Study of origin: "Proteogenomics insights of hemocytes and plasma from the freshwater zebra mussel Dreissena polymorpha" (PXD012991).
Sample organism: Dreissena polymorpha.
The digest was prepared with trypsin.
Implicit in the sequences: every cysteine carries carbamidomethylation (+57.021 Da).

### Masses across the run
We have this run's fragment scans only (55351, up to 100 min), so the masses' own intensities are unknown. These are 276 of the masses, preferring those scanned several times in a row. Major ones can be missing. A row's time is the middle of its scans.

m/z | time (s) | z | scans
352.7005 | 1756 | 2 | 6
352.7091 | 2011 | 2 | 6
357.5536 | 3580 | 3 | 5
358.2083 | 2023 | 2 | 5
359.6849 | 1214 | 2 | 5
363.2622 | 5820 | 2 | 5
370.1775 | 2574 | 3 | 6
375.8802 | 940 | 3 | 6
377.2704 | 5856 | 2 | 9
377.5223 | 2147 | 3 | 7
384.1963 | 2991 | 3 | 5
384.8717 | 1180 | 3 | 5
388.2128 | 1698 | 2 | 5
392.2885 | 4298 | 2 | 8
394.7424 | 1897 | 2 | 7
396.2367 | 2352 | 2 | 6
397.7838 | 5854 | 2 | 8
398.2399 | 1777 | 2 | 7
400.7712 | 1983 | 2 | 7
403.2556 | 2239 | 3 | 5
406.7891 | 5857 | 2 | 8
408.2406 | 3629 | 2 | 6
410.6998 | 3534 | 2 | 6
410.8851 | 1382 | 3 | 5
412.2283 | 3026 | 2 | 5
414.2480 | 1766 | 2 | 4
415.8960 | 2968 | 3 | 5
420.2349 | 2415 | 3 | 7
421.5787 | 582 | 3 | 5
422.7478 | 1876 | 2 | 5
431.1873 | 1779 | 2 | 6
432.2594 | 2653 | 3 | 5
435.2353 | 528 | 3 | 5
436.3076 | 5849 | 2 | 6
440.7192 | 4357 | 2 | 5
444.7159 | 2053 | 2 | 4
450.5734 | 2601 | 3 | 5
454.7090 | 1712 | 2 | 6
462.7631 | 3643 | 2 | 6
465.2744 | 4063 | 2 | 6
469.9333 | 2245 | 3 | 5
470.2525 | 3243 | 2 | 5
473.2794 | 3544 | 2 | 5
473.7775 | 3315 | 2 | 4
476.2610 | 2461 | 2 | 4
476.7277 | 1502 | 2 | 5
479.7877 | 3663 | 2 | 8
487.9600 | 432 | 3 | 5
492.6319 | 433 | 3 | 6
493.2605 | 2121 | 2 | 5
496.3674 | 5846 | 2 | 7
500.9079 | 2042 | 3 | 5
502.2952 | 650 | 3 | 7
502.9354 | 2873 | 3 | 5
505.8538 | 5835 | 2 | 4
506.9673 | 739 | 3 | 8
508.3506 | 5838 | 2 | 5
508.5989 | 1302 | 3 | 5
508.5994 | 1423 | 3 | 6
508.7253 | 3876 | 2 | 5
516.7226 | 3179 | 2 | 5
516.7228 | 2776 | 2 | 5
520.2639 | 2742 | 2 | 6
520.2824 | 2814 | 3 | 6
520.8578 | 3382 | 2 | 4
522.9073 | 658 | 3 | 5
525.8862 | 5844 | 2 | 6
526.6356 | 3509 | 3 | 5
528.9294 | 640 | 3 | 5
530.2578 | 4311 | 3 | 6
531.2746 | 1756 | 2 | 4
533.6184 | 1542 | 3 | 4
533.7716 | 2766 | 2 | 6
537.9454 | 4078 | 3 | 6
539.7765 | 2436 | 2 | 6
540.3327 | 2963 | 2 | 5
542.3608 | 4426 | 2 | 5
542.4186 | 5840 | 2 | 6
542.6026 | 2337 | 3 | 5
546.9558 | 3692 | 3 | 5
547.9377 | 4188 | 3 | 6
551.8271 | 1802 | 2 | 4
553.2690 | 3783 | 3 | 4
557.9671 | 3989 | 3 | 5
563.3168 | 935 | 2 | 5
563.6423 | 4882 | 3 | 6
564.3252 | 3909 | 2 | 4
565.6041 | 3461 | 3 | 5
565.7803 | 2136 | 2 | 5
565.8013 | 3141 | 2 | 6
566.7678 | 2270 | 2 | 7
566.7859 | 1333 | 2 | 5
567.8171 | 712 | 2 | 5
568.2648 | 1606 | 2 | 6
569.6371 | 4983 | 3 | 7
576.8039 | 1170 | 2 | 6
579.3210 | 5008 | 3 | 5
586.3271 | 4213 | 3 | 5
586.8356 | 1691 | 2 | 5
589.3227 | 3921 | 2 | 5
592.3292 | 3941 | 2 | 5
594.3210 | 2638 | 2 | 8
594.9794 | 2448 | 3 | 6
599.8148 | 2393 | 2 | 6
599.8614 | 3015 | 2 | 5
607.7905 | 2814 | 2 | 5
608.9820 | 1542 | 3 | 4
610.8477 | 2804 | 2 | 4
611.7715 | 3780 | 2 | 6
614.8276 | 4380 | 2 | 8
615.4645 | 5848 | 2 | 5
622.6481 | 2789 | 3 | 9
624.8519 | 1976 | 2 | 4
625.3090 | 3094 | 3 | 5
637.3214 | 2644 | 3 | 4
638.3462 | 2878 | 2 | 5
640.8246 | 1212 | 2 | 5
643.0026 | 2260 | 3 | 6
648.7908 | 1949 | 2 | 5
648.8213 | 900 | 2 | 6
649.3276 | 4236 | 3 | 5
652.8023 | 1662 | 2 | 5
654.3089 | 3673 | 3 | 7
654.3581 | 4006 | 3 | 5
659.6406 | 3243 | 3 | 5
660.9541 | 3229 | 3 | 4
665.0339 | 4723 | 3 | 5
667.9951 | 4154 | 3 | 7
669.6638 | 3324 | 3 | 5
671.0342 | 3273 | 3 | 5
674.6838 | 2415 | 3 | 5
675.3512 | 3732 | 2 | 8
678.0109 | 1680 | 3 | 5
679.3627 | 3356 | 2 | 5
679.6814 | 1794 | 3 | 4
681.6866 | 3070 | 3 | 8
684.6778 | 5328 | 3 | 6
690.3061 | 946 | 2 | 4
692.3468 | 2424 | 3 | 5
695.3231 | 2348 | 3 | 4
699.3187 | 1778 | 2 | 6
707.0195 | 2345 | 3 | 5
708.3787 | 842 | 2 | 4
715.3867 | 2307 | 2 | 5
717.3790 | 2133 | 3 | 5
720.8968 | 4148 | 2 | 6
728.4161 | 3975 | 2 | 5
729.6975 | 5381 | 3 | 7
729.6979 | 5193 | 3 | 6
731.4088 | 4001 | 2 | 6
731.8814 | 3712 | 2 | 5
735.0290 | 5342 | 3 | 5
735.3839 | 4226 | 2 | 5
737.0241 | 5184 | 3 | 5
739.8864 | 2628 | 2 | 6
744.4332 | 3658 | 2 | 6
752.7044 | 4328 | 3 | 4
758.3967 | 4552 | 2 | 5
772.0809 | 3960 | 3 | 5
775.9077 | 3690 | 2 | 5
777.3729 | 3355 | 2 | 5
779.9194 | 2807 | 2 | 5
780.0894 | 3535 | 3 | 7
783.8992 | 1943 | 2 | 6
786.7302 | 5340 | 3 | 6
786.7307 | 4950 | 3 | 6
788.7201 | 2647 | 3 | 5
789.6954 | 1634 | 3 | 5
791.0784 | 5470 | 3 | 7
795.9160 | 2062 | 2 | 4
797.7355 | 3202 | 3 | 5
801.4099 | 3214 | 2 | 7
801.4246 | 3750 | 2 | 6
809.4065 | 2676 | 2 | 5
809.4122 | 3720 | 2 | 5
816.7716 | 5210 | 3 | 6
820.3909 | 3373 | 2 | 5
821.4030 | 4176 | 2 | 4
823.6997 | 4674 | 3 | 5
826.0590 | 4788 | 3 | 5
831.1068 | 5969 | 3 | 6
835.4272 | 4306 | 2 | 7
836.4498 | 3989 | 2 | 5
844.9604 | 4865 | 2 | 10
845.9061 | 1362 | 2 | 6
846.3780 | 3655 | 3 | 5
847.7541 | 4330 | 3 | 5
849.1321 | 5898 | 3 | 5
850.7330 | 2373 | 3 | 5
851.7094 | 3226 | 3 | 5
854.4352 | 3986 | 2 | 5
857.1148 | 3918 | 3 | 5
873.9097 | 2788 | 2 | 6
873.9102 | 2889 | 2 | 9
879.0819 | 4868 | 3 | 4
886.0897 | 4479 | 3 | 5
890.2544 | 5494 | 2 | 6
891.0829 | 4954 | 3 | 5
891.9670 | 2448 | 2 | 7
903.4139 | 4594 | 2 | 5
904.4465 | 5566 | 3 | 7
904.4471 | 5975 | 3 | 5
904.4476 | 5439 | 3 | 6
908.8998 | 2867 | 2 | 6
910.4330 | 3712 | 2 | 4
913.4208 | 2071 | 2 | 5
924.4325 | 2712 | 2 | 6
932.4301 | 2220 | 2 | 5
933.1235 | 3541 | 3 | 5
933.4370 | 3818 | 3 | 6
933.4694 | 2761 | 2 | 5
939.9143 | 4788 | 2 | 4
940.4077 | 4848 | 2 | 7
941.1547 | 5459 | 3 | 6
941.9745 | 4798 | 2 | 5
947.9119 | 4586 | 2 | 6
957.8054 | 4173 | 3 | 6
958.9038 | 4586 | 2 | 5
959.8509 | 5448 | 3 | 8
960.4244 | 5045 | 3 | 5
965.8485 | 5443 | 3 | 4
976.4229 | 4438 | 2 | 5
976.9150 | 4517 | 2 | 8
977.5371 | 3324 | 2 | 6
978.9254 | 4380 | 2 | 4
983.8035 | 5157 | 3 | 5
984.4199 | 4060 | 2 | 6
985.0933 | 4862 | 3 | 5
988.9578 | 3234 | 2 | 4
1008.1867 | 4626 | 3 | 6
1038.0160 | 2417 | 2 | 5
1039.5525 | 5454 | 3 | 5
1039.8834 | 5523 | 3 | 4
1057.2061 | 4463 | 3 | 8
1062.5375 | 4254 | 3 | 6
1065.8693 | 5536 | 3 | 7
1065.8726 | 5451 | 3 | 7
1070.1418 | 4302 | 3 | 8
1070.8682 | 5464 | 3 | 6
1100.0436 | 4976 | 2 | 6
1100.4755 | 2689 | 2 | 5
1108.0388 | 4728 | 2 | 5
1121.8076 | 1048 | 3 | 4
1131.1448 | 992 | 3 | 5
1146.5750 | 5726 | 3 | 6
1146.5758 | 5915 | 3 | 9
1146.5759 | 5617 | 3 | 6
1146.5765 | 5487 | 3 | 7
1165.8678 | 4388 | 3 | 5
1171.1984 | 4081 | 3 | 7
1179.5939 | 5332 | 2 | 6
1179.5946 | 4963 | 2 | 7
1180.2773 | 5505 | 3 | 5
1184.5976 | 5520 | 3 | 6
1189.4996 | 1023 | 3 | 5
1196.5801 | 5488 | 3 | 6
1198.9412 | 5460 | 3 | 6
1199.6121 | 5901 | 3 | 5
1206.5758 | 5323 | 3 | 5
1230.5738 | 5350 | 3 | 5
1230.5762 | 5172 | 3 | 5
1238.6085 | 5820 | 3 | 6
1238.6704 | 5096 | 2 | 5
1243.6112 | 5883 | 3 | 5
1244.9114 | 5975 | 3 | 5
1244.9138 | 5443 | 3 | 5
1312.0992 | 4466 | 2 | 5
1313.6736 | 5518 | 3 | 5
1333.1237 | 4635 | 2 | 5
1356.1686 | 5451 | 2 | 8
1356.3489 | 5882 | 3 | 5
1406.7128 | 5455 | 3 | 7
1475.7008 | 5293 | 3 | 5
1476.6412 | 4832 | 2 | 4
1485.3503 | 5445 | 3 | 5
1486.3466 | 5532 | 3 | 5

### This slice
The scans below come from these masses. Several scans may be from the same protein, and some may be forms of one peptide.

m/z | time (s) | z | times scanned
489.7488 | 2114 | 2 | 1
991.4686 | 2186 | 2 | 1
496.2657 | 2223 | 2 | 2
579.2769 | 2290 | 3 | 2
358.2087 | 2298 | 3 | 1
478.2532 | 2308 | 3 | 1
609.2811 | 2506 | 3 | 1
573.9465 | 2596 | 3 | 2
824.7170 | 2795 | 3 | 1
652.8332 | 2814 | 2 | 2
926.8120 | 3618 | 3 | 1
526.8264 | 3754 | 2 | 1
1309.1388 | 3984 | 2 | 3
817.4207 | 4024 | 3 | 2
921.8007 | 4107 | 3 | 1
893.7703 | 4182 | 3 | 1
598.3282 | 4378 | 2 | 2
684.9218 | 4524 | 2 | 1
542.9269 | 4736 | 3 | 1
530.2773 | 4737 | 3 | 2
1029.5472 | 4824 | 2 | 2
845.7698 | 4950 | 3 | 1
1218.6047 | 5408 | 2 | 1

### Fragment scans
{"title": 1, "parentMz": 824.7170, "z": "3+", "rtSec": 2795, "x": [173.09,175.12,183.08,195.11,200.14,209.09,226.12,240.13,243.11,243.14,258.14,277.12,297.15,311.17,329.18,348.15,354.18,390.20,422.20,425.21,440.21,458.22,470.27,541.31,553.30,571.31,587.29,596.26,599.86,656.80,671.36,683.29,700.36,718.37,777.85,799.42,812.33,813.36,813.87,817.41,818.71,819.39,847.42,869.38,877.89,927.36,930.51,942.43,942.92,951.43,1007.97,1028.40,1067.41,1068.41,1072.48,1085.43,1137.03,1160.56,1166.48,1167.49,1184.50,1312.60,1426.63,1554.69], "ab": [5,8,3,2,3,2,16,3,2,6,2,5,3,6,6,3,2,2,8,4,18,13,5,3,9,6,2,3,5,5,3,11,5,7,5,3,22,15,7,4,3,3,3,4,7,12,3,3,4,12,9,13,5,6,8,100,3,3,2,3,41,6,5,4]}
Ion assignments: 175.12 is y(1) +R | 596.26 is y(4) +CFN | 683.29 is y(5) +S | 812.33 is y(6) +E | 927.36 is y(7) +D | 1028.40 is y(8) +T | 1085.43 is y(9) +G | 1184.50 is y(10) +V | 1312.60 is y(11) +K | 656.80 is y(11)++ | 1426.63 is y(12) +N | 1554.69 is y(14) +GA | 777.85 is y(14)++ | 813.36 is y(15)++ +A | 877.89 is y(16)++ +E | 951.43 is y(17)++ +F | 1007.97 is y(18)++ +L | 1072.48 is y(19)++ +E | 329.18 is b(3) +EAK | 458.22 is b(4) +E | 571.31 is b(5) +L | 718.37 is b(6) +F | 847.42 is b(7) +E | 1160.56 is b(11) | 1067.41 is y(9)-H2O | 1068.41 is y(9)-NH3 | 1166.48 is y(10)-H2O | 1167.49 is y(10)-NH3 | 869.38 is y(16)-NH3++ | 942.43 is y(17)-H2O++ | 942.92 is y(17)-NH3++ | 183.08 is b(2)-H2O | 311.17 is b(3)-H2O | 440.21 is b(4)-H2O | 553.30 is b(5)-H2O | 700.36 is b(6)-H2O | 173.09 is a(2) | 818.71 is precursor-H2O+++ | 200.14 is internal-AK | 240.13 is internal-KE-H2O | 243.11 is internal-GAN | 243.14 is internal-NK | 258.14 is internal-KE | 277.12 is internal-FE | 348.15 is internal-FEA | 390.20 is internal-ELF
Top candidate: EAKELFEAGANKVGTDESCFNR [99%]

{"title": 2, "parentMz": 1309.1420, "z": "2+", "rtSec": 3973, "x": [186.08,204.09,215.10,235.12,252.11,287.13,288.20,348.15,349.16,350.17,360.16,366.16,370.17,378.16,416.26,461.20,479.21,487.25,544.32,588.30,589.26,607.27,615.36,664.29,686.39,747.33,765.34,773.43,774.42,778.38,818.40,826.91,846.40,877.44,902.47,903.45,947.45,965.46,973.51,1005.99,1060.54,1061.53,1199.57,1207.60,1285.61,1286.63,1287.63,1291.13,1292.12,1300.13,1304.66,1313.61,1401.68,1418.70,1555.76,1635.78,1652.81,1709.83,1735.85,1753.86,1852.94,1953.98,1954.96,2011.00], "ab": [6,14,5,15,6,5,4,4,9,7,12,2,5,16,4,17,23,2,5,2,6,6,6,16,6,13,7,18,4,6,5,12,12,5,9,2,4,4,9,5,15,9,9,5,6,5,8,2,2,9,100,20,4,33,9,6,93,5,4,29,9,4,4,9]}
Ion assignments: 288.20 is y(2) +LR | 416.26 is y(3) +Q | 544.32 is y(4) +Q | 615.36 is y(5) +A | 686.39 is y(6) +A | 773.43 is y(7) +S | 902.47 is y(8) +E | 973.51 is y(9) +A | 1060.54 is y(10) +S | 1207.60 is y(11) +F | 1304.66 is y(12) +P | 1418.70 is y(13) +N | 1555.76 is y(14) +H | 778.38 is y(14)++ | 1652.81 is y(15) +P | 826.91 is y(15)++ | 1753.86 is y(16) +T | 877.44 is y(16)++ | 1852.94 is y(17) +V | 1953.98 is y(18) +T | 2011.00 is y(19) +G | 1005.99 is y(19)++ | 215.10 is b(2) +(+42.01)-AT | 378.16 is b(3) +Y | 479.21 is b(4) +T | 607.27 is b(5) +Q | 664.29 is b(6) +G | 765.34 is b(7) +T | 965.46 is b(9) +VT | 1199.57 is b(11) +PH | 1313.61 is b(12) +N | 1287.63 is y(12)-NH3 | 1401.68 is y(13)-NH3 | 1635.78 is y(15)-NH3 | 818.40 is y(15)-NH3++ | 1735.85 is y(16)-H2O | 1061.53 is y(20)-NH3++ | 360.16 is b(3)-H2O | 461.20 is b(4)-H2O | 589.26 is b(5)-H2O | 747.33 is b(7)-H2O | 846.40 is b(8)-H2O | 947.45 is b(9)-H2O | 350.17 is a(3) | 1300.13 is precursor-H2O++ | 235.12 is internal-PH | 252.11 is internal-HN | 287.13 is internal-TQG | 348.15 is internal-TYT-H2O | 349.16 is internal-PHN | 366.16 is internal-TYT
Top candidate: (+42.01)-ATYTQGTVTPHNPFSAESAAQQLR [99%]

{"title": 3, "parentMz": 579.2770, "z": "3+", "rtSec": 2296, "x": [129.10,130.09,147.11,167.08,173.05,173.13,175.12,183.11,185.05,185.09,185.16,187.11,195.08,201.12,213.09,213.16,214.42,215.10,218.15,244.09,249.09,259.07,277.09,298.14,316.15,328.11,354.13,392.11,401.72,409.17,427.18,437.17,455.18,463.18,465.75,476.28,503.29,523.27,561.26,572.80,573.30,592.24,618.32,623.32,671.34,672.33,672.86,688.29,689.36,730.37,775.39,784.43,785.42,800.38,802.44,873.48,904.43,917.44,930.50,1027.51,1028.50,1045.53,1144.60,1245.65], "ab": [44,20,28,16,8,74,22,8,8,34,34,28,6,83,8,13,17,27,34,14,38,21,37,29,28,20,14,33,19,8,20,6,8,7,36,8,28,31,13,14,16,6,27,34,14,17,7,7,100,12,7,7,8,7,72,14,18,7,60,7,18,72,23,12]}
Ion assignments: 147.11 is y(1) +K | 218.15 is y(2) +A | 503.29 is y(4) +RE | 618.32 is y(5) +D | 689.36 is y(6) +A | 802.44 is y(7) +L | 401.72 is y(7)++ | 873.48 is y(8) +A | 930.50 is y(9) +G | 465.75 is y(9)++ | 1045.53 is y(10) +D | 523.27 is y(10)++ | 1144.60 is y(11) +V | 572.80 is y(11)++ | 1245.65 is y(12) +T | 623.32 is y(12)++ | 672.86 is y(13)++ +V | 730.37 is y(14)++ +D | 277.09 is b(2) +M(+15.99)E | 392.11 is b(3) +D | 592.24 is b(5) +VT | 129.10 is y(1)-H2O | 130.09 is y(1)-NH3 | 201.12 is y(2)-NH3 | 671.34 is y(6)-H2O | 672.33 is y(6)-NH3 | 784.43 is y(7)-H2O | 785.42 is y(7)-NH3 | 1027.51 is y(10)-H2O | 1028.50 is y(10)-NH3 | 213.09 is b(2)-CH4SO | 259.07 is b(2)-H2O | 328.11 is b(3)-CH4SO | 427.18 is b(4)-CH4SO | 249.09 is a(2) | 173.05 is internal-DG | 187.11 is internal-DV-CO | 215.10 is internal-DV | 244.09 is internal-DGA | 298.14 is internal-DVT-H2O | 316.15 is internal-DVT | 573.30 is y(11)++ iso1
Top candidate: M(+15.99)EDVTVDGALADREAK [99%]

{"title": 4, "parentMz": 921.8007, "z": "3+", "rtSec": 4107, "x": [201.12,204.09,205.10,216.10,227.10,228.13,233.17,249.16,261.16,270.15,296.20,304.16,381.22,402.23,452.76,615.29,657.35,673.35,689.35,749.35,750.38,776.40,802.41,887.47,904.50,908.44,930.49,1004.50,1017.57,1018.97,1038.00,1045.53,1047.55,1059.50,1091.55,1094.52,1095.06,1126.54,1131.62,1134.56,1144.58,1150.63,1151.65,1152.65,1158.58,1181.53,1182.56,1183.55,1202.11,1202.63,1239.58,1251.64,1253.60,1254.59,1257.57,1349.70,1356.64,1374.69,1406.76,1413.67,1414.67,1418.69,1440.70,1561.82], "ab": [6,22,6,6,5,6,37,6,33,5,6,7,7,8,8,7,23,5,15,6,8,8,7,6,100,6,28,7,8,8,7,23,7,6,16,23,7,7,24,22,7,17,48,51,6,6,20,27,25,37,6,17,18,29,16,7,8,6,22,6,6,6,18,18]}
Ion assignments: 689.35 is y(6) | 930.49 is y(9) +GAL | 1045.53 is y(10) +D | 1144.58 is y(11) +V | 1038.00 is y(20)++ | 1158.58 is y(22)++ +QL | 1202.11 is y(23)++ +S | 1251.64 is y(24)++ +V | 261.16 is b(2) +FL | 1418.69 is b(13) | 201.12 is y(2)-NH3 | 750.38 is b(14)-H2O++ | 908.44 is b(17)-NH3++ | 233.17 is a(2)
Top candidate: FLVSQLAAGRMEDVTVDGALADREAK via the M+1 peak [90%]; YGDTTKELEGYVGFANLPNQVYRK via the M+1 peak [5%]
The fragments do not clearly separate these candidates.

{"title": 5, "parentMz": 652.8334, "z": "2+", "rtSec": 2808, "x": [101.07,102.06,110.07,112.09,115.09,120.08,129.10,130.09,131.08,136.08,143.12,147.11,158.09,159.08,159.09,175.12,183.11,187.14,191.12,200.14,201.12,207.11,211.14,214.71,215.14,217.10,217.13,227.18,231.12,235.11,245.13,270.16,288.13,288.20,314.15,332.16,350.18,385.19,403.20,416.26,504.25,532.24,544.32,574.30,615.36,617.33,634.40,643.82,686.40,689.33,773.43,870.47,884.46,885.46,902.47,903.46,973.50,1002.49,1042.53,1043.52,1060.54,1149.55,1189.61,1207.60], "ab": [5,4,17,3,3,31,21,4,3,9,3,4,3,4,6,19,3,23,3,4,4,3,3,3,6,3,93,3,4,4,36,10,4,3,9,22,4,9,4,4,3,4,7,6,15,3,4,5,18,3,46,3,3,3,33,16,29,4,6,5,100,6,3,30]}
Against scan 2, this peptide measures about 1312.62 Da lighter. The peaks in common include that scan's y(4), y(5), y(6), y(7), y(8), y(9), y(10) and y(11).
Ion assignments: 175.12 is y(1) +R | 288.20 is y(2) +L | 416.26 is y(3) +Q | 544.32 is y(4) +Q | 615.36 is y(5) +A | 686.40 is y(6) +A | 773.43 is y(7) +S | 902.47 is y(8) +E | 973.50 is y(9) +A | 1060.54 is y(10) +S | 1207.60 is y(11) +F | 245.13 is b(2) +PF | 332.16 is b(3) +S | 403.20 is b(4) +A | 532.24 is b(5) +E | 158.09 is y(1)-NH3 | 884.46 is y(8)-H2O | 1042.53 is y(10)-H2O | 1043.52 is y(10)-NH3 | 314.15 is b(3)-H2O | 385.19 is b(4)-H2O | 217.13 is a(2) | 131.08 is internal-SA-CO | 159.08 is internal-SA | 207.11 is internal-FS-CO | 217.10 is internal-FS-H2O | 235.11 is internal-FS | 101.07 is Q immonium | 102.06 is E immonium | 112.09 is R-NH3 immonium | 120.08 is F immonium
Top candidate: PFSAESAAQQLR [99%]

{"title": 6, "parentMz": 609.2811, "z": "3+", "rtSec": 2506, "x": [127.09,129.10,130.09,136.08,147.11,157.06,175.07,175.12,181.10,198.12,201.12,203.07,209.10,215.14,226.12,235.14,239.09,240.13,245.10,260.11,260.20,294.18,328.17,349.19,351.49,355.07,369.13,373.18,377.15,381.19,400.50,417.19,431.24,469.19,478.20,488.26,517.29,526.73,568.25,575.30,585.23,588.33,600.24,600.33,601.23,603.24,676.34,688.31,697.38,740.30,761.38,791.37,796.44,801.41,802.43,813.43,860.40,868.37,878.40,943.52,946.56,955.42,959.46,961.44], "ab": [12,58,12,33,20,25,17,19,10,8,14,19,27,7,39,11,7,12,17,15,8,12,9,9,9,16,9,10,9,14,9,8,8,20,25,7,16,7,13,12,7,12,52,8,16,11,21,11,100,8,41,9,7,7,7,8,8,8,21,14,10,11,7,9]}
Ion assignments: 147.11 is y(1) +K | 294.18 is y(2) +F | 431.24 is y(3) +H | 488.26 is y(4) +G | 575.30 is y(5) +S | 676.34 is y(6) +T | 791.37 is y(7) +D | 878.40 is y(8) +S | 203.07 is b(2) +SD | 688.31 is b(6) | 801.41 is b(7) +I | 129.10 is y(1)-H2O | 130.09 is y(1)-NH3 | 860.40 is y(8)-H2O | 961.44 is y(9)-CH4SO | 175.07 is a(2)
Top candidate: SDIEKDIM(+15.99)SDTSGHFK [99%]

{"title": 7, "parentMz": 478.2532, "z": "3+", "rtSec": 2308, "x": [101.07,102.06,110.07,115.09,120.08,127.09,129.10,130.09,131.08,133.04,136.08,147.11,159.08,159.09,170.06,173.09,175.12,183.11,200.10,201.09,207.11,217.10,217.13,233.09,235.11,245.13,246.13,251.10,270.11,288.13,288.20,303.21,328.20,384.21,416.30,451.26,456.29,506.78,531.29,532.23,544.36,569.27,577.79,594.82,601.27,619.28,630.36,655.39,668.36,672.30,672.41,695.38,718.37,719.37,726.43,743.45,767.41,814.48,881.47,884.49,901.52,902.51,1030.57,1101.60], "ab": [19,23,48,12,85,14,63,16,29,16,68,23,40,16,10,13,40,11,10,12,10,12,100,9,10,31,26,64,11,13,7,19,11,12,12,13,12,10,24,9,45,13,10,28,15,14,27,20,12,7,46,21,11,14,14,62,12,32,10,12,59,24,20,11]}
Relative to scan 5, this peptide measures about 128.09 Da heavier. The peaks in common include that scan's b(2). Shifted by that mass: that scan's y(1) to 303.21 (y(2) here), y(2) to 416.30 (y(3) here), y(3) to 544.36 (y(4) here), y(4) to 672.41 (y(5) here), y(5) to 743.45 (y(6) here).
Ion assignments: 147.11 is y(1) +K | 303.21 is y(2) +R | 416.30 is y(3) +L | 544.36 is y(4) +Q | 672.41 is y(5) +Q | 743.45 is y(6) +A | 814.48 is y(7) +A | 901.52 is y(8) +S | 451.26 is y(8)++ | 1030.57 is y(9) +E | 1101.60 is y(10) +A | 594.82 is y(11)++ +S | 668.36 is y(12)++ +F | 245.13 is b(2) +PF | 619.28 is b(6) | 129.10 is y(1)-H2O | 130.09 is y(1)-NH3 | 655.39 is y(5)-NH3 | 328.20 is y(5)-NH3++ | 726.43 is y(6)-NH3 | 884.49 is y(8)-NH3 | 506.78 is y(9)-H2O++ | 601.27 is b(6)-H2O | 672.30 is b(7)-H2O | 217.13 is a(2) | 131.08 is internal-SA-CO | 159.08 is internal-SA | 173.09 is internal-AE-CO | 200.10 is internal-AQ | 201.09 is internal-AE | 207.11 is internal-FS-CO | 217.10 is internal-FS-H2O | 235.11 is internal-FS | 101.07 is Q immonium | 102.06 is E immonium | 120.08 is F immonium
Top candidate: PFSAESAAQQLRK [90%]

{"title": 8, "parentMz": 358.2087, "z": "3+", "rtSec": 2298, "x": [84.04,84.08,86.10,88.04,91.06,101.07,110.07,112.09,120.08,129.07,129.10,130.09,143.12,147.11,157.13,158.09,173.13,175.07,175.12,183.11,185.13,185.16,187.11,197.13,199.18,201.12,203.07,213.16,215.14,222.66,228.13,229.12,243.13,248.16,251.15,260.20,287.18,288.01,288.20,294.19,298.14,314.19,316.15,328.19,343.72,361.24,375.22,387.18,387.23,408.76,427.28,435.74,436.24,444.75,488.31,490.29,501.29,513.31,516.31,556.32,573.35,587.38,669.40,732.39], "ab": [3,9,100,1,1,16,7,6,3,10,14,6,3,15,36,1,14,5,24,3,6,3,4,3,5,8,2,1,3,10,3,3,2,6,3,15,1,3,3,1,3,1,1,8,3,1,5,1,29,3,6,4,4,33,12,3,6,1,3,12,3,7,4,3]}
Ion assignments: 175.12 is y(1) +R | 222.66 is y(3)++ +LR | 573.35 is y(4) +E | 287.18 is y(4)++ | 343.72 is y(5)++ +L | 387.23 is y(6)++ +S | 444.75 is y(7)++ +D | 501.29 is y(8)++ +L | 185.13 is b(2) +AL | 158.09 is y(1)-NH3 | 314.19 is y(2)-NH3 | 427.28 is y(3)-NH3 | 556.32 is y(4)-NH3 | 669.40 is y(5)-NH3 | 435.74 is y(7)-H2O++ | 436.24 is y(7)-NH3++ | 157.13 is a(2) | 173.13 is internal-SL-CO | 175.07 is internal-DS-CO | 183.11 is internal-SL-H2O | 201.12 is internal-SL | 203.07 is internal-DS | 215.14 is internal-LE-CO | 229.12 is internal-LD | 243.13 is internal-LE | 298.14 is internal-LDS-H2O | 316.15 is internal-LDS | 84.04 is E-H2O immonium | 86.10 is L/I immonium | 88.04 is D immonium | 112.09 is R-NH3 immonium
Top candidate: ALDSLELRR [99%]

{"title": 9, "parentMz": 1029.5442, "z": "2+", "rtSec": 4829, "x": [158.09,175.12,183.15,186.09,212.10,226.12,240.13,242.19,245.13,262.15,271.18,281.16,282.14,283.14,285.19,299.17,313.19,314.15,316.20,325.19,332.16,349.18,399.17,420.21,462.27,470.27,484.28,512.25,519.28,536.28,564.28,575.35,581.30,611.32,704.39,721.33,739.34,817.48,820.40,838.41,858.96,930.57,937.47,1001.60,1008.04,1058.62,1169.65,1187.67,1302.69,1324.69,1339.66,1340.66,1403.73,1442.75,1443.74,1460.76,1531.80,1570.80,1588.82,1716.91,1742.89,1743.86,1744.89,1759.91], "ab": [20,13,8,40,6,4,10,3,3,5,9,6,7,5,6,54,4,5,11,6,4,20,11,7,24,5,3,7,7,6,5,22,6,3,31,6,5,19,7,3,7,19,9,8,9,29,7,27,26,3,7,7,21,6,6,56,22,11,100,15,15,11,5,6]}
Ion assignments: 175.12 is y(1) +R | 262.15 is y(2) +S | 349.18 is y(3) +S | 462.27 is y(4) +L | 575.35 is y(5) +I | 704.39 is y(6) +E | 817.48 is y(7) +I | 930.57 is y(8) +L | 1001.60 is y(9) +A | 1058.62 is y(10) +G | 1187.67 is y(11) +E | 1302.69 is y(12) +D | 1403.73 is y(13) +T | 1460.76 is y(14) +G | 1531.80 is y(15) +A | 1588.82 is y(16) +G | 1759.91 is y(17) +K(+43.01) | 186.09 is b(2) +NA | 299.17 is b(3) +I | 470.27 is b(4) +K(+43.01) | 245.13 is y(2)-NH3 | 332.16 is y(3)-NH3 | 1169.65 is y(11)-H2O | 1442.75 is y(14)-H2O | 1443.74 is y(14)-NH3 | 1570.80 is y(16)-H2O | 1742.89 is y(17)-NH3 | 281.16 is b(3)-H2O | 282.14 is b(3)-NH3 | 158.09 is a(2) | 271.18 is a(3) | 285.19 is internal-IK(+43.01)
Top candidate: NAIK(+43.01)GAGTDEGALIEILSSR [90%]

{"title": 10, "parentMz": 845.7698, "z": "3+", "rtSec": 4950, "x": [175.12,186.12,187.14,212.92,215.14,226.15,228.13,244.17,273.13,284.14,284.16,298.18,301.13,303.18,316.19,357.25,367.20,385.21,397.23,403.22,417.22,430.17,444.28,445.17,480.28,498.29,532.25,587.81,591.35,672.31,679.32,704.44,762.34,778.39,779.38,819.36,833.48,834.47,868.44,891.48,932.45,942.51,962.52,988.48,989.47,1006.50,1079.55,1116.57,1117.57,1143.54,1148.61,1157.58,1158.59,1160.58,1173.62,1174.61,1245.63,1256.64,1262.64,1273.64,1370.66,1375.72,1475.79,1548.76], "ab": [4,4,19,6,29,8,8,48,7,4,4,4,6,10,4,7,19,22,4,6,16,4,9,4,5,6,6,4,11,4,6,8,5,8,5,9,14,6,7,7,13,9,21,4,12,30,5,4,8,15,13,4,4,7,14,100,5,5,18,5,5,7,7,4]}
Ion assignments: 175.12 is y(1) +R | 303.18 is y(2) +Q | 417.22 is y(3) +N | 1160.58 is y(11) | 1273.64 is y(12) +L | 779.38 is b(7) | 1262.64 is b(11) | 1375.72 is b(12) +L | 868.44 is y(8)-NH3 | 1143.54 is y(11)-NH3 | 1256.64 is y(12)-NH3 | 762.34 is b(7)-NH3 | 1245.63 is b(11)-NH3
Top candidate: YNHPPVAFKAHLTSSSNPGLNQR [60%]

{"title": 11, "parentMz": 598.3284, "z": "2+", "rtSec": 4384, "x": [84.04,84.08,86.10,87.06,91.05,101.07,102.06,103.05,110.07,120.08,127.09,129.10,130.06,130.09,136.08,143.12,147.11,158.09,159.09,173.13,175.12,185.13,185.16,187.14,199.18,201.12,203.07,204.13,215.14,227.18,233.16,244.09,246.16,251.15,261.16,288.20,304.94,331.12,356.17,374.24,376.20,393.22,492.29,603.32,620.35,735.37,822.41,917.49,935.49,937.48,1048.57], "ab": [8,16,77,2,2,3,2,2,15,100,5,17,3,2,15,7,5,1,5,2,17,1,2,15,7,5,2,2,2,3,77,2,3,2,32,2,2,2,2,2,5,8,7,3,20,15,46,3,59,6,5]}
Ion assignments: 175.12 is y(1) +R | 246.16 is y(2) +A | 393.22 is y(3) +F | 492.29 is y(4) +V | 620.35 is y(5) +Q | 735.37 is y(6) +D | 822.41 is y(7) +S | 935.49 is y(8) +L | 1048.57 is y(9) +L | 261.16 is b(2) +FL | 374.24 is b(3) +L | 158.09 is y(1)-NH3 | 376.20 is y(3)-NH3 | 603.32 is y(5)-NH3 | 917.49 is y(8)-H2O | 233.16 is a(2) | 173.13 is internal-LS-CO | 199.18 is internal-LL-CO | 201.12 is internal-LS | 203.07 is internal-SD | 227.18 is internal-LL | 244.09 is internal-DQ | 331.12 is internal-SDQ | 84.04 is Q-NH3 immonium | 86.10 is L/I immonium | 101.07 is Q immonium | 120.08 is F immonium
Top candidate: FLLSDQVFAR [99%]

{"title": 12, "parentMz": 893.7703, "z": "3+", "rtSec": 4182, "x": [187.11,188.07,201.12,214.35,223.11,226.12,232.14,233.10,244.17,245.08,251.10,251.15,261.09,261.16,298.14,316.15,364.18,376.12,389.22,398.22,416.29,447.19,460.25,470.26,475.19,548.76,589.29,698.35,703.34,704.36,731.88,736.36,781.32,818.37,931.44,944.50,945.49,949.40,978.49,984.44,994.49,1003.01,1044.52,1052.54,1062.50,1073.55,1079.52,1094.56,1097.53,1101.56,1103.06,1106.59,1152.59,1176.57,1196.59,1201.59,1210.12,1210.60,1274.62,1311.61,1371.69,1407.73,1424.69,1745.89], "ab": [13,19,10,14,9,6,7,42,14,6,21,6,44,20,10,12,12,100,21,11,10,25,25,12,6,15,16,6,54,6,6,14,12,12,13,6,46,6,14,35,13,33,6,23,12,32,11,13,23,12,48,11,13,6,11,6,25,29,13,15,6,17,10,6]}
Ion assignments: 261.16 is y(2) +NK | 389.22 is y(4) +GA | 460.25 is y(5) +A | 589.29 is y(6) +E | 736.36 is y(7) +F | 978.49 is y(9) +EL | 1106.59 is y(10) +K | 731.88 is y(13)++ +REA | 945.49 is y(18)++ | 1003.01 is y(19)++ +D | 1052.54 is y(20)++ +V | 1103.06 is y(21)++ +T | 1152.59 is y(22)++ +V | 1210.12 is y(23)++ +D | 1274.62 is y(24)++ +E | 261.09 is b(2) +ME | 376.12 is b(3) +D | 475.19 is b(4) +V | 994.49 is y(19)-NH3++ | 1094.56 is y(21)-NH3++ | 1201.59 is y(23)-NH3++ | 233.10 is a(2) | 447.19 is a(4) | 201.12 is internal-VT | 245.08 is internal-ED | 298.14 is internal-DVT-H2O | 316.15 is internal-DVT
Top candidate: MEDVTVDGALADREAKELFEAGANK [99%]

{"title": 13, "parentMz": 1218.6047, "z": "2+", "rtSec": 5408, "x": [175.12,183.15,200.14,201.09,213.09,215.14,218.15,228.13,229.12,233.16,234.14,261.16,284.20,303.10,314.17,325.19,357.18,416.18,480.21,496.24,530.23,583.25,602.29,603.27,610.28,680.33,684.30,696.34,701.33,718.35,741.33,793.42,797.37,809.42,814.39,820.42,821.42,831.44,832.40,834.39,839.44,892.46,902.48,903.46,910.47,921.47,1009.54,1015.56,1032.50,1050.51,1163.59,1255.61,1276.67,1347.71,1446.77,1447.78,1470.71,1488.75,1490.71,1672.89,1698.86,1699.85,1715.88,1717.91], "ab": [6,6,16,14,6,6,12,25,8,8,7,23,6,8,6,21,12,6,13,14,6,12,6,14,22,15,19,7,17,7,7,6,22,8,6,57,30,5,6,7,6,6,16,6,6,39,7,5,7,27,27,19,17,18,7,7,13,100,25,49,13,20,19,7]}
Ion assignments: 234.14 is y(2) +SK | 480.21 is y(4) +MD | 680.33 is y(6) +TV | 793.42 is y(7) +L | 696.34 is y(12)++ | 1488.75 is y(13) +P | 261.16 is b(2) +FL | 834.39 is b(7) | 1470.71 is y(13)-H2O | 233.16 is a(2) | 357.18 is internal-VEQ | 583.25 is internal-PPLCD
Top candidate: FLVEQGCIPPLCDLLTVMDSK via the M+1 peak [90%]

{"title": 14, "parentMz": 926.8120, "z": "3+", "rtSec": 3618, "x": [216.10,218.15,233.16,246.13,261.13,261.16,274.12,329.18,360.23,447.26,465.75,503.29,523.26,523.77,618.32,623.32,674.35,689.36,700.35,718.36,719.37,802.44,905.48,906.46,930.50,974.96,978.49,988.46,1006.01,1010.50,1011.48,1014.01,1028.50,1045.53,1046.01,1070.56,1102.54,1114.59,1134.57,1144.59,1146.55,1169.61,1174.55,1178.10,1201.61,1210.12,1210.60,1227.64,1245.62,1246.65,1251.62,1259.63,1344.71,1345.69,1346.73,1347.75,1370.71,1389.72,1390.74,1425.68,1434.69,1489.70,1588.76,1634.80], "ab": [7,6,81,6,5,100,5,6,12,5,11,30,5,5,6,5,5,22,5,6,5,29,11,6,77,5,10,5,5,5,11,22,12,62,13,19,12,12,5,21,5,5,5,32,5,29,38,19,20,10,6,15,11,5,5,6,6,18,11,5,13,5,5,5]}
Compared with scan 3, the neutral mass is about 1042.61 Da heavier. Recurring here: that scan's y(6), y(7), y(9), y(9)++, y(10), y(10)++, y(11) and y(12)++. Shifted by that mass: scan 3's b(3) to 1434.69 (b(13) here).
Ion assignments: 218.15 is y(2) +AK | 503.29 is y(4) +RE | 618.32 is y(5) +D | 689.36 is y(6) +A | 802.44 is y(7) +L | 930.50 is y(9) +GA | 465.75 is y(9)++ | 1045.53 is y(10) +D | 523.26 is y(10)++ | 1144.59 is y(11) +V | 1245.62 is y(12) +T | 623.32 is y(12)++ | 1344.71 is y(13) +V | 1588.76 is y(15) +ED | 974.96 is y(18)++ +GRM(+15.99) | 1010.50 is y(19)++ +A | 1046.01 is y(20)++ +A | 1102.54 is y(21)++ +L | 1210.12 is y(23)++ +SQ | 1259.63 is y(24)++ +V | 261.16 is b(2) +FL | 360.23 is b(3) +V | 447.26 is b(4) +S | 1434.69 is b(13) | 1634.80 is b(15) +VT | 329.18 is y(3)-H2O | 1028.50 is y(10)-NH3 | 1227.64 is y(12)-H2O | 978.49 is y(19)-CH4SO++ | 1014.01 is y(20)-CH4SO++ | 1070.56 is y(21)-CH4SO++ | 1178.10 is y(23)-CH4SO++ | 233.16 is a(2) | 216.10 is internal-SQ
Top candidate: FLVSQLAAGRM(+15.99)EDVTVDGALADREAK [99%]

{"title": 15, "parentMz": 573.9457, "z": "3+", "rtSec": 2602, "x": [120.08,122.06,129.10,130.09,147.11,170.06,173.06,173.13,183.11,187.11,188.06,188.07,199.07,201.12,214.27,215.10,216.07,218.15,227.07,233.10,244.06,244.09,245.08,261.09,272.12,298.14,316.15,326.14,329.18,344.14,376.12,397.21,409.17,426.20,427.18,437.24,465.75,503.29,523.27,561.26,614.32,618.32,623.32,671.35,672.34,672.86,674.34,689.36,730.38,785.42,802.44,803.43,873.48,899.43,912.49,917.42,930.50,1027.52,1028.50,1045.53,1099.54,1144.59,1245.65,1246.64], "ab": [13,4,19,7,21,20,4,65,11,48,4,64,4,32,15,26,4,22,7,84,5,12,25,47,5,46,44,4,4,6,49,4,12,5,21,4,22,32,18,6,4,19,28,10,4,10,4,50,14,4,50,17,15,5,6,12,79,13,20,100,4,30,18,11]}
Relative to scan 3, this peptide measures about 15.99 Da lighter. Recurring here: scan 3's y(9)++, y(10), y(10)++, y(11), y(12), y(12)++, y(13)++ and y(14)++. Shifted by that mass: that scan's b(2) to 261.09, b(3) to 376.12.
Ion assignments: 147.11 is y(1) +K | 218.15 is y(2) +A | 503.29 is y(4) +RE | 618.32 is y(5) +D | 689.36 is y(6) +A | 802.44 is y(7) +L | 873.48 is y(8) +A | 437.24 is y(8)++ | 930.50 is y(9) +G | 465.75 is y(9)++ | 1045.53 is y(10) +D | 523.27 is y(10)++ | 1144.59 is y(11) +V | 1245.65 is y(12) +T | 623.32 is y(12)++ | 672.86 is y(13)++ +V | 730.38 is y(14)++ +D | 261.09 is b(2) +ME | 376.12 is b(3) +D | 129.10 is y(1)-H2O | 130.09 is y(1)-NH3 | 201.12 is y(2)-NH3 | 329.18 is y(3)-H2O | 671.35 is y(6)-H2O | 672.34 is y(6)-NH3 | 785.42 is y(7)-NH3 | 912.49 is y(9)-H2O | 1027.52 is y(10)-H2O | 1028.50 is y(10)-NH3 | 614.32 is y(12)-H2O++ | 233.10 is a(2) | 173.06 is internal-DG | 187.11 is internal-DV-CO | 215.10 is internal-DV | 227.07 is internal-ED-H2O | 244.09 is internal-DGA | 245.08 is internal-ED | 272.12 is internal-VDG | 298.14 is internal-DVT-H2O | 316.15 is internal-DVT | 326.14 is internal-EDV-H2O | 344.14 is internal-EDV
Top candidate: MEDVTVDGALADREAK [99%]

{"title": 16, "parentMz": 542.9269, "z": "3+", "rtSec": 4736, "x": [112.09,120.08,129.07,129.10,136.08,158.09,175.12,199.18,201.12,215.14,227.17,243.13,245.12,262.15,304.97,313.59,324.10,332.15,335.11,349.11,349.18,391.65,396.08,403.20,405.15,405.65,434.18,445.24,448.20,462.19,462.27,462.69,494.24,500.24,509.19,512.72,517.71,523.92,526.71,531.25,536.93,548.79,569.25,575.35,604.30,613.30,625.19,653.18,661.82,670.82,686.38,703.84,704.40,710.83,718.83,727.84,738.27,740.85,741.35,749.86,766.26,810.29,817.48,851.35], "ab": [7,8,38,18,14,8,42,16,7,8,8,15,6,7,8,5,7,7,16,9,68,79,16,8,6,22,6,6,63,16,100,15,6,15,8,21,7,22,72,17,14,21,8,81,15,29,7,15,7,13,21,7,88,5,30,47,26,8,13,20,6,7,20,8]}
Against scan 9, the neutral mass is about 431.31 Da lighter. Shared peaks include that scan's y(1), y(2), y(3), y(4), y(5), y(6) and y(7).
Ion assignments: 175.12 is y(1) +R | 262.15 is y(2) +S | 349.18 is y(3) +S | 462.27 is y(4) +L | 575.35 is y(5) +I | 704.40 is y(6) +E | 817.48 is y(7) +I | 613.30 is y(11)++ | 670.82 is y(12)++ +D | 749.86 is y(14)++ +GT | 500.24 is y(14)+++ | 523.92 is y(15)+++ +A | 129.07 is b(2) +GA | 810.29 is b(9) | 245.12 is y(2)-NH3 | 332.15 is y(3)-NH3 | 445.24 is y(4)-NH3 | 686.38 is y(6)-H2O | 604.30 is y(11)-H2O++ | 661.82 is y(12)-H2O++ | 740.85 is y(14)-H2O++ | 741.35 is y(14)-NH3++ | 158.09 is a(3) | 536.93 is precursor-H2O+++ | 199.18 is internal-LI-CO | 201.12 is internal-LS | 215.14 is internal-IE-CO | 227.17 is internal-LI | 243.13 is internal-IE | 112.09 is R-NH3 immonium
Top candidate: GAGTDEGALIEILSSR plus a calcium ion in place of two protons (+37.947 Da), site not determined [90%]

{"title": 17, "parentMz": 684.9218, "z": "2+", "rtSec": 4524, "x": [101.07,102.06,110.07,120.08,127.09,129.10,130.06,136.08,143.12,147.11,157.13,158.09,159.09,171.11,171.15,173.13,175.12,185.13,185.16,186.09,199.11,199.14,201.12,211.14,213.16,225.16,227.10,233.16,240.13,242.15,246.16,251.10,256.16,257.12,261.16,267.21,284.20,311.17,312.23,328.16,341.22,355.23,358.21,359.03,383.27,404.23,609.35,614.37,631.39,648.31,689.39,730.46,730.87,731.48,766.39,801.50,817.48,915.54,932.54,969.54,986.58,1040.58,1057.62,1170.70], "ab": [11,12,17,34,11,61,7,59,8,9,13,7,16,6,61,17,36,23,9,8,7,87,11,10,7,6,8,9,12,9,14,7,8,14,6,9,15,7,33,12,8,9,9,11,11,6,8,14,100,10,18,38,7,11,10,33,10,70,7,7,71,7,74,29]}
Ion assignments: 175.12 is y(1) +R | 631.39 is y(5) | 730.46 is y(6) +V | 801.50 is y(7) +A | 915.54 is y(8) +N | 986.58 is y(9) +A | 1057.62 is y(10) +A | 1170.70 is y(11) +I | 199.14 is b(2) +VV | 312.23 is b(3) +I | 383.27 is b(4) +A | 158.09 is y(1)-NH3 | 404.23 is y(3)-NH3 | 171.15 is a(2) | 143.12 is internal-AV-CO | 157.13 is internal-IA-CO | 171.11 is internal-AV | 185.13 is internal-IA | 185.16 is internal-VI-CO | 186.09 is internal-AN | 211.14 is internal-PI | 213.16 is internal-VI | 233.16 is internal-IF-CO | 256.16 is internal-IAA | 257.12 is internal-AAN | 261.16 is internal-IF | 284.20 is internal-VIA | 328.16 is internal-AANA | 355.23 is internal-VIAA | 358.21 is internal-PIF | 120.08 is F immonium
Top candidate: VVIAANAVPIFVR [99%]

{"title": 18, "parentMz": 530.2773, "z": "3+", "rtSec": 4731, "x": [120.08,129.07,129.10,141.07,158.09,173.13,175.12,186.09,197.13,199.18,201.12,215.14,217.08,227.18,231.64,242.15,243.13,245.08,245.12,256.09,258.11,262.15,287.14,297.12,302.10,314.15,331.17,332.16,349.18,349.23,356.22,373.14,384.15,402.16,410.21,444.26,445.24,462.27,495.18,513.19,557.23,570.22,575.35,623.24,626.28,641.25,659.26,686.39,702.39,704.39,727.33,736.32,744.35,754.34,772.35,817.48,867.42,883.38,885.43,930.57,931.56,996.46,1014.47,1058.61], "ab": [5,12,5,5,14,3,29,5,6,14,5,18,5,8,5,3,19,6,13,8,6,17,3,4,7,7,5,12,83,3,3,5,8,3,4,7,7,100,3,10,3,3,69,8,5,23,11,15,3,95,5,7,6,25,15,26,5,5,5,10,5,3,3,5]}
Against scan 16, the neutral mass is about 37.95 Da lighter. The peaks in common include scan 16's b(2), y(1), y(2), y(3), y(4), y(5), y(6) and y(7). Moved by the same mass: scan 16's b(9) to 772.35.
Ion assignments: 175.12 is y(1) +R | 262.15 is y(2) +S | 349.18 is y(3) +S | 462.27 is y(4) +L | 231.64 is y(4)++ | 575.35 is y(5) +I | 704.39 is y(6) +E | 817.48 is y(7) +I | 930.57 is y(8) +L | 1058.61 is y(10) +GA | 129.07 is b(2) +GA | 186.09 is b(3) +G | 287.14 is b(4) +T | 402.16 is b(5) +D | 659.26 is b(8) +EGA | 772.35 is b(9) +L | 885.43 is b(10) +I | 1014.47 is b(11) +E | 245.12 is y(2)-NH3 | 331.17 is y(3)-H2O | 332.16 is y(3)-NH3 | 444.26 is y(4)-H2O | 445.24 is y(4)-NH3 | 686.39 is y(6)-H2O | 384.15 is b(5)-H2O | 513.19 is b(6)-H2O | 570.22 is b(7)-H2O | 641.25 is b(8)-H2O | 754.34 is b(9)-H2O | 867.42 is b(10)-H2O | 996.46 is b(11)-H2O | 158.09 is a(3) | 744.35 is a(9) | 173.13 is internal-LS-CO | 199.18 is internal-LI-CO | 201.12 is internal-LS | 215.14 is internal-IE-CO | 217.08 is internal-TD | 227.18 is internal-LI | 242.15 is internal-GAL | 243.13 is internal-IE | 245.08 is internal-DE | 258.11 is internal-EGA | 302.10 is internal-DEG | 356.22 is internal-LIE | 373.14 is internal-DEGA
Top candidate: GAGTDEGALIEILSSR [99%]

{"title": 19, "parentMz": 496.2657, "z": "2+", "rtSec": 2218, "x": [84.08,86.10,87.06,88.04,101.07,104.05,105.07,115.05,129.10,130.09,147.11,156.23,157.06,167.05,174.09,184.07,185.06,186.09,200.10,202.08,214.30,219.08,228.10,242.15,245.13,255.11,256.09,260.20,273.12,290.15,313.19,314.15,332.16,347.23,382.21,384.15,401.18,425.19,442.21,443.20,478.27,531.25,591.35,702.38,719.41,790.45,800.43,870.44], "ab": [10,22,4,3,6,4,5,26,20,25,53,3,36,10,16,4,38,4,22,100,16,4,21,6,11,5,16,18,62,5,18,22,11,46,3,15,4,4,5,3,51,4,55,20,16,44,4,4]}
Ion assignments: 147.11 is y(1) +K | 260.20 is y(2) +I | 347.23 is y(3) +S | 478.27 is y(4) +M | 591.35 is y(5) +I | 719.41 is y(6) +Q | 790.45 is y(7) +A | 202.08 is b(2) +SN | 273.12 is b(3) +A | 401.18 is b(4) +Q | 129.10 is y(1)-H2O | 130.09 is y(1)-NH3 | 702.38 is y(6)-NH3 | 184.07 is b(2)-H2O | 185.06 is b(2)-NH3 | 255.11 is b(3)-H2O | 256.09 is b(3)-NH3 | 384.15 is b(4)-NH3 | 174.09 is a(2) | 186.09 is internal-NA | 200.10 is internal-AQ | 219.08 is internal-MS | 242.15 is internal-QI | 245.13 is internal-IM | 313.19 is internal-AQI | 314.15 is internal-IMS-H2O | 332.16 is internal-IMS | 84.08 is K-NH3 immonium | 86.10 is L/I immonium | 87.06 is N immonium | 101.07 is Q immonium | 104.05 is M immonium
Top candidate: SNAQIMSIK [99%]

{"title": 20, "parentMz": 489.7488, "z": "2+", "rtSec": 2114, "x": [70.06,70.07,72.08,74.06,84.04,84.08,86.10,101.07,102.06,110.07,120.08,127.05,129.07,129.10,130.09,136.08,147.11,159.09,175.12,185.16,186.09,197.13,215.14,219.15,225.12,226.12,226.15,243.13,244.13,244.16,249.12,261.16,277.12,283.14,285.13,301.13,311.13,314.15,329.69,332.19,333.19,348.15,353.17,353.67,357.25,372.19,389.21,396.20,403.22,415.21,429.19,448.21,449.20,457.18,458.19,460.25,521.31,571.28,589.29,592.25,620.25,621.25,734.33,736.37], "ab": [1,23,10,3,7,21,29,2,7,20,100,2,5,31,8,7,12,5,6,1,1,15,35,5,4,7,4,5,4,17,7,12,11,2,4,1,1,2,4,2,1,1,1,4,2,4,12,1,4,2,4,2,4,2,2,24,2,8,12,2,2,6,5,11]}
Compared with scan 12, this peptide measures about 1700.81 Da lighter. Shared peaks include that scan's y(2), y(4), y(5), y(6) and y(7).
Ion assignments: 147.11 is y(1) +K | 261.16 is y(2) +N | 332.19 is y(3) +A | 389.21 is y(4) +G | 460.25 is y(5) +A | 589.29 is y(6) +E | 736.37 is y(7) +F | 243.13 is b(2) +EL | 129.10 is y(1)-H2O | 130.09 is y(1)-NH3 | 244.13 is y(2)-NH3 | 571.28 is y(6)-H2O | 225.12 is b(2)-H2O | 102.06 is a(1) | 215.14 is a(2) | 101.07 is internal-AG-CO | 129.07 is internal-AG | 186.09 is internal-AN | 249.12 is internal-FE-CO | 277.12 is internal-FE | 314.15 is internal-AGAN | 348.15 is internal-FEA | 84.04 is E-H2O immonium | 84.08 is K-NH3 immonium | 86.10 is L/I immonium | 120.08 is F immonium
Top candidate: ELFEAGANK [99%]

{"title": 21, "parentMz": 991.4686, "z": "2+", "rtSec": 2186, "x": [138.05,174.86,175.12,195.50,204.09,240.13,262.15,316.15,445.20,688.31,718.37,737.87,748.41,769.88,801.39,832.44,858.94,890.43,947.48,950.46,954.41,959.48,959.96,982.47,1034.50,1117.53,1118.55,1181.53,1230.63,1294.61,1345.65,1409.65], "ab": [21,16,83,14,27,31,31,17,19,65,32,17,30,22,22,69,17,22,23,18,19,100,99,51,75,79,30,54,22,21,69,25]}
Relative to scan 6, this peptide measures about 156.10 Da heavier. The peaks in common include scan 6's b(6) and b(7). Moved by the same mass: scan 6's y(6) to 832.44 (y(7) here), y(8) to 1034.50 (y(9) here).
Ion assignments: 175.12 is y(1) +R | 832.44 is y(7) | 1034.50 is y(9) +SD | 1181.53 is y(10) +M(+15.99) | 1294.61 is y(11) +I | 1409.65 is y(12) +D | 890.43 is y(15)++ +IEK | 316.15 is b(3) +SDI | 445.20 is b(4) +E | 688.31 is b(6) +KD | 801.39 is b(7) +I | 1117.53 is y(10)-CH4SO | 1345.65 is y(12)-CH4SO | 982.47 is precursor-H2O++
Top candidate: SDIEKDIM(+15.99)SDTSGHFKR [99%]

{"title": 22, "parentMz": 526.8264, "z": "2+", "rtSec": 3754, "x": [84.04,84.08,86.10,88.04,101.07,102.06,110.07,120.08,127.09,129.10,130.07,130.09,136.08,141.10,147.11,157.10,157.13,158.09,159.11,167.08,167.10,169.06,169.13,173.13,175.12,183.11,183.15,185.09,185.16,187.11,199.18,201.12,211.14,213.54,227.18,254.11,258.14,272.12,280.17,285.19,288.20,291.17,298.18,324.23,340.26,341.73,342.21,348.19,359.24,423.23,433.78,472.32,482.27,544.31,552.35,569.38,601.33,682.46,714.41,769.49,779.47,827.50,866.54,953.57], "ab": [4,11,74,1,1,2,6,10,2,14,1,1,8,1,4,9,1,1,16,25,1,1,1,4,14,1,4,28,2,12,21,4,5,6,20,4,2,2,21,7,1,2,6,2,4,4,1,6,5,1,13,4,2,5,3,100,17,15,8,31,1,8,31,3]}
Ion assignments: 175.12 is y(1) +R | 359.24 is y(3) +LA | 472.32 is y(4) +I | 569.38 is y(5) +P | 285.19 is y(5)++ | 682.46 is y(6) +L | 341.73 is y(6)++ | 769.49 is y(7) +S | 866.54 is y(8) +P | 433.78 is y(8)++ | 953.57 is y(9) +S | 187.11 is b(2) +VS | 158.09 is y(1)-NH3 | 342.21 is y(3)-NH3 | 552.35 is y(5)-NH3 | 159.11 is a(2) | 157.10 is internal-SP-CO | 167.08 is internal-SP-H2O | 173.13 is internal-SL-CO | 183.11 is internal-SL-H2O | 183.15 is internal-LP-CO | 185.09 is internal-SP | 199.18 is internal-IL-CO | 201.12 is internal-SL | 211.14 is internal-LP | 227.18 is internal-IL | 254.11 is internal-SPS-H2O | 272.12 is internal-SPS | 280.17 is internal-PSL-H2O | 298.18 is internal-PSL | 324.23 is internal-LPI | 86.10 is L/I immonium
Top candidate: VSPSLPILAR [98%]

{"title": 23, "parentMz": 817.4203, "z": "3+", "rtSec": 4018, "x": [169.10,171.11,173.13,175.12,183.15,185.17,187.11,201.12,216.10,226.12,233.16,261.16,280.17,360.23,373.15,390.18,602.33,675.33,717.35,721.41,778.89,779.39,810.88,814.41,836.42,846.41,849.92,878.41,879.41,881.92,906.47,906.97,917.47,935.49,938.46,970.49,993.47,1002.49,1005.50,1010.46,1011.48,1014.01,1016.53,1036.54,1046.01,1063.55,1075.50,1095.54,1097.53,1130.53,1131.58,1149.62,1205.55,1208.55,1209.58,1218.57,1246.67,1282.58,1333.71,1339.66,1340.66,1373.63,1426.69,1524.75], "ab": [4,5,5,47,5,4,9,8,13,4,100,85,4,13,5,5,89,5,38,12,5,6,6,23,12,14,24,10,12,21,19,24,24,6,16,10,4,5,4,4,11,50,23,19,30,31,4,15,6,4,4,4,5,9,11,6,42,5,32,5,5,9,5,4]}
Compared with scan 14, the neutral mass is about 328.18 Da lighter. Recurring here: that scan's b(2) and b(3). Moved by the same mass, divided by the ion's charge: scan 14's y(4) to 175.12 (y(1) here), y(9) to 602.33 (y(6) here), y(10) to 717.35 (y(7) here), y(13) to 1016.53 (y(10) here), y(18)++ to 810.88 (y(15)++ here).
Ion assignments: 175.12 is y(1) +R | 602.33 is y(6) | 717.35 is y(7) +D | 917.47 is y(9) +TV | 1016.53 is y(10) +V | 1131.58 is y(11) +D | 810.88 is y(15)++ | 846.41 is y(16)++ +A | 881.92 is y(17)++ +A | 938.46 is y(18)++ +L | 1002.49 is y(19)++ +Q | 1046.01 is y(20)++ +S | 1095.54 is y(21)++ +V | 261.16 is b(2) +FL | 360.23 is b(3) +V | 778.89 is y(15)-CH4SO++ | 814.41 is y(16)-CH4SO++ | 849.92 is y(17)-CH4SO++ | 906.47 is y(18)-CH4SO++ | 970.49 is y(19)-CH4SO++ | 1014.01 is y(20)-CH4SO++ | 1063.55 is y(21)-CH4SO++ | 1036.54 is b(20)-H2O++ | 233.16 is a(2) | 169.10 is internal-VS-H2O | 173.13 is internal-VT-CO | 187.11 is internal-VS | 201.12 is internal-VT | 216.10 is internal-SQ | 779.39 is y(15)-CH4SO++ iso1 | 906.97 is y(18)-CH4SO++ iso1
Top candidate: FLVSQLAAGRM(+15.99)EDVTVDGALADR [99%]

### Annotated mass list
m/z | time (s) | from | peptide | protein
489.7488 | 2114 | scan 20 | ELFEAGANK | Annexin (A0A9D4HQH4)
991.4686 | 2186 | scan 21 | SDIEKDIM(+15.99)SDTSGHFKR | Annexin (A0A9D4HQH4)
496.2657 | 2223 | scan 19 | SNAQIMSIK | Annexin (A0A9D4HQH4)
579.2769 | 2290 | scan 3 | M(+15.99)EDVTVDGALADREAK | Annexin (A0A9D4HQH4)
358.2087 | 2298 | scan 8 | ALDSLELRR | Importin subunit alpha (A0A9D4D6W7)
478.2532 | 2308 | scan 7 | PFSAESAAQQLRK | Annexin (A0A9D4HQH4)
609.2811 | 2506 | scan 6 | SDIEKDIM(+15.99)SDTSGHFK | Annexin (A0A9D4HQH4)
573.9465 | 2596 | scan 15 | MEDVTVDGALADREAK | Annexin (A0A9D4HQH4)
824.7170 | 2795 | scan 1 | EAKELFEAGANKVGTDESCFNR | Annexin (A0A9D4HQH4)
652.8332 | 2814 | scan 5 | PFSAESAAQQLR | Annexin (A0A9D4HQH4)
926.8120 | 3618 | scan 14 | FLVSQLAAGRM(+15.99)EDVTVDGALADREAK | Annexin (A0A9D4HQH4)
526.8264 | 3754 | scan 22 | VSPSLPILAR | Importin subunit alpha (A0A9D4D6W7)
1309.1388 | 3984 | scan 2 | (+42.01)-ATYTQGTVTPHNPFSAESAAQQLR | Annexin (A0A9D4HQH4)
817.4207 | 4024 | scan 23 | FLVSQLAAGRM(+15.99)EDVTVDGALADR | Annexin (A0A9D4HQH4)
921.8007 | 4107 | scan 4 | FLVSQLAAGRMEDVTVDGALADREAK via the M+1 peak | Annexin (A0A9D4HQH4)
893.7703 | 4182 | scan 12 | MEDVTVDGALADREAKELFEAGANK | Annexin (A0A9D4HQH4)
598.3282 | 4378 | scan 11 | FLLSDQVFAR | Prefoldin subunit 3 (A0A9D4HVI8)
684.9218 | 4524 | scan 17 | VVIAANAVPIFVR | Importin subunit alpha (A0A9D4D6W7)
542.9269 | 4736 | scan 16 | GAGTDEGALIEILSSR, carrying a calcium ion in place of two protons (+37.947 Da) at an undetermined site | Annexin (A0A9D4HQH4)
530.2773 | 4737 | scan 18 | GAGTDEGALIEILSSR | Annexin (A0A9D4HQH4)
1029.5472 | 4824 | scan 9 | NAIK(+43.01)GAGTDEGALIEILSSR | Annexin (A0A9D4HQH4)
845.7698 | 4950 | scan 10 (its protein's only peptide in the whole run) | YNHPPVAFKAHLTSSSNPGLNQR (uncertain) | C1q domain-containing protein (A0A9D4ITA8), if the peptide is right (rests on one peptide)
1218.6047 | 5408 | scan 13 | FLVEQGCIPPLCDLLTVMDSK via the M+1 peak | Importin subunit alpha (A0A9D4D6W7)

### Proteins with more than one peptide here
- Scans 1, 2, 3, 4, 5, 6, 7, 9, 12, 14, 15, 16, 18, 19, 20, 21 and 23: 14 peptides of Annexin (DPMN_055249, A0A9D4HQH4). These scans cover residues 2-26, 98-126 and 135-196 of its 319 residues.
- Scans 8, 13, 17 and 22: 4 peptides of Importin subunit alpha (DPMN_044997, A0A9D4D6W7). These scans cover residues 18-26, 160-172, 248-257 and 414-434 of its 534 residues.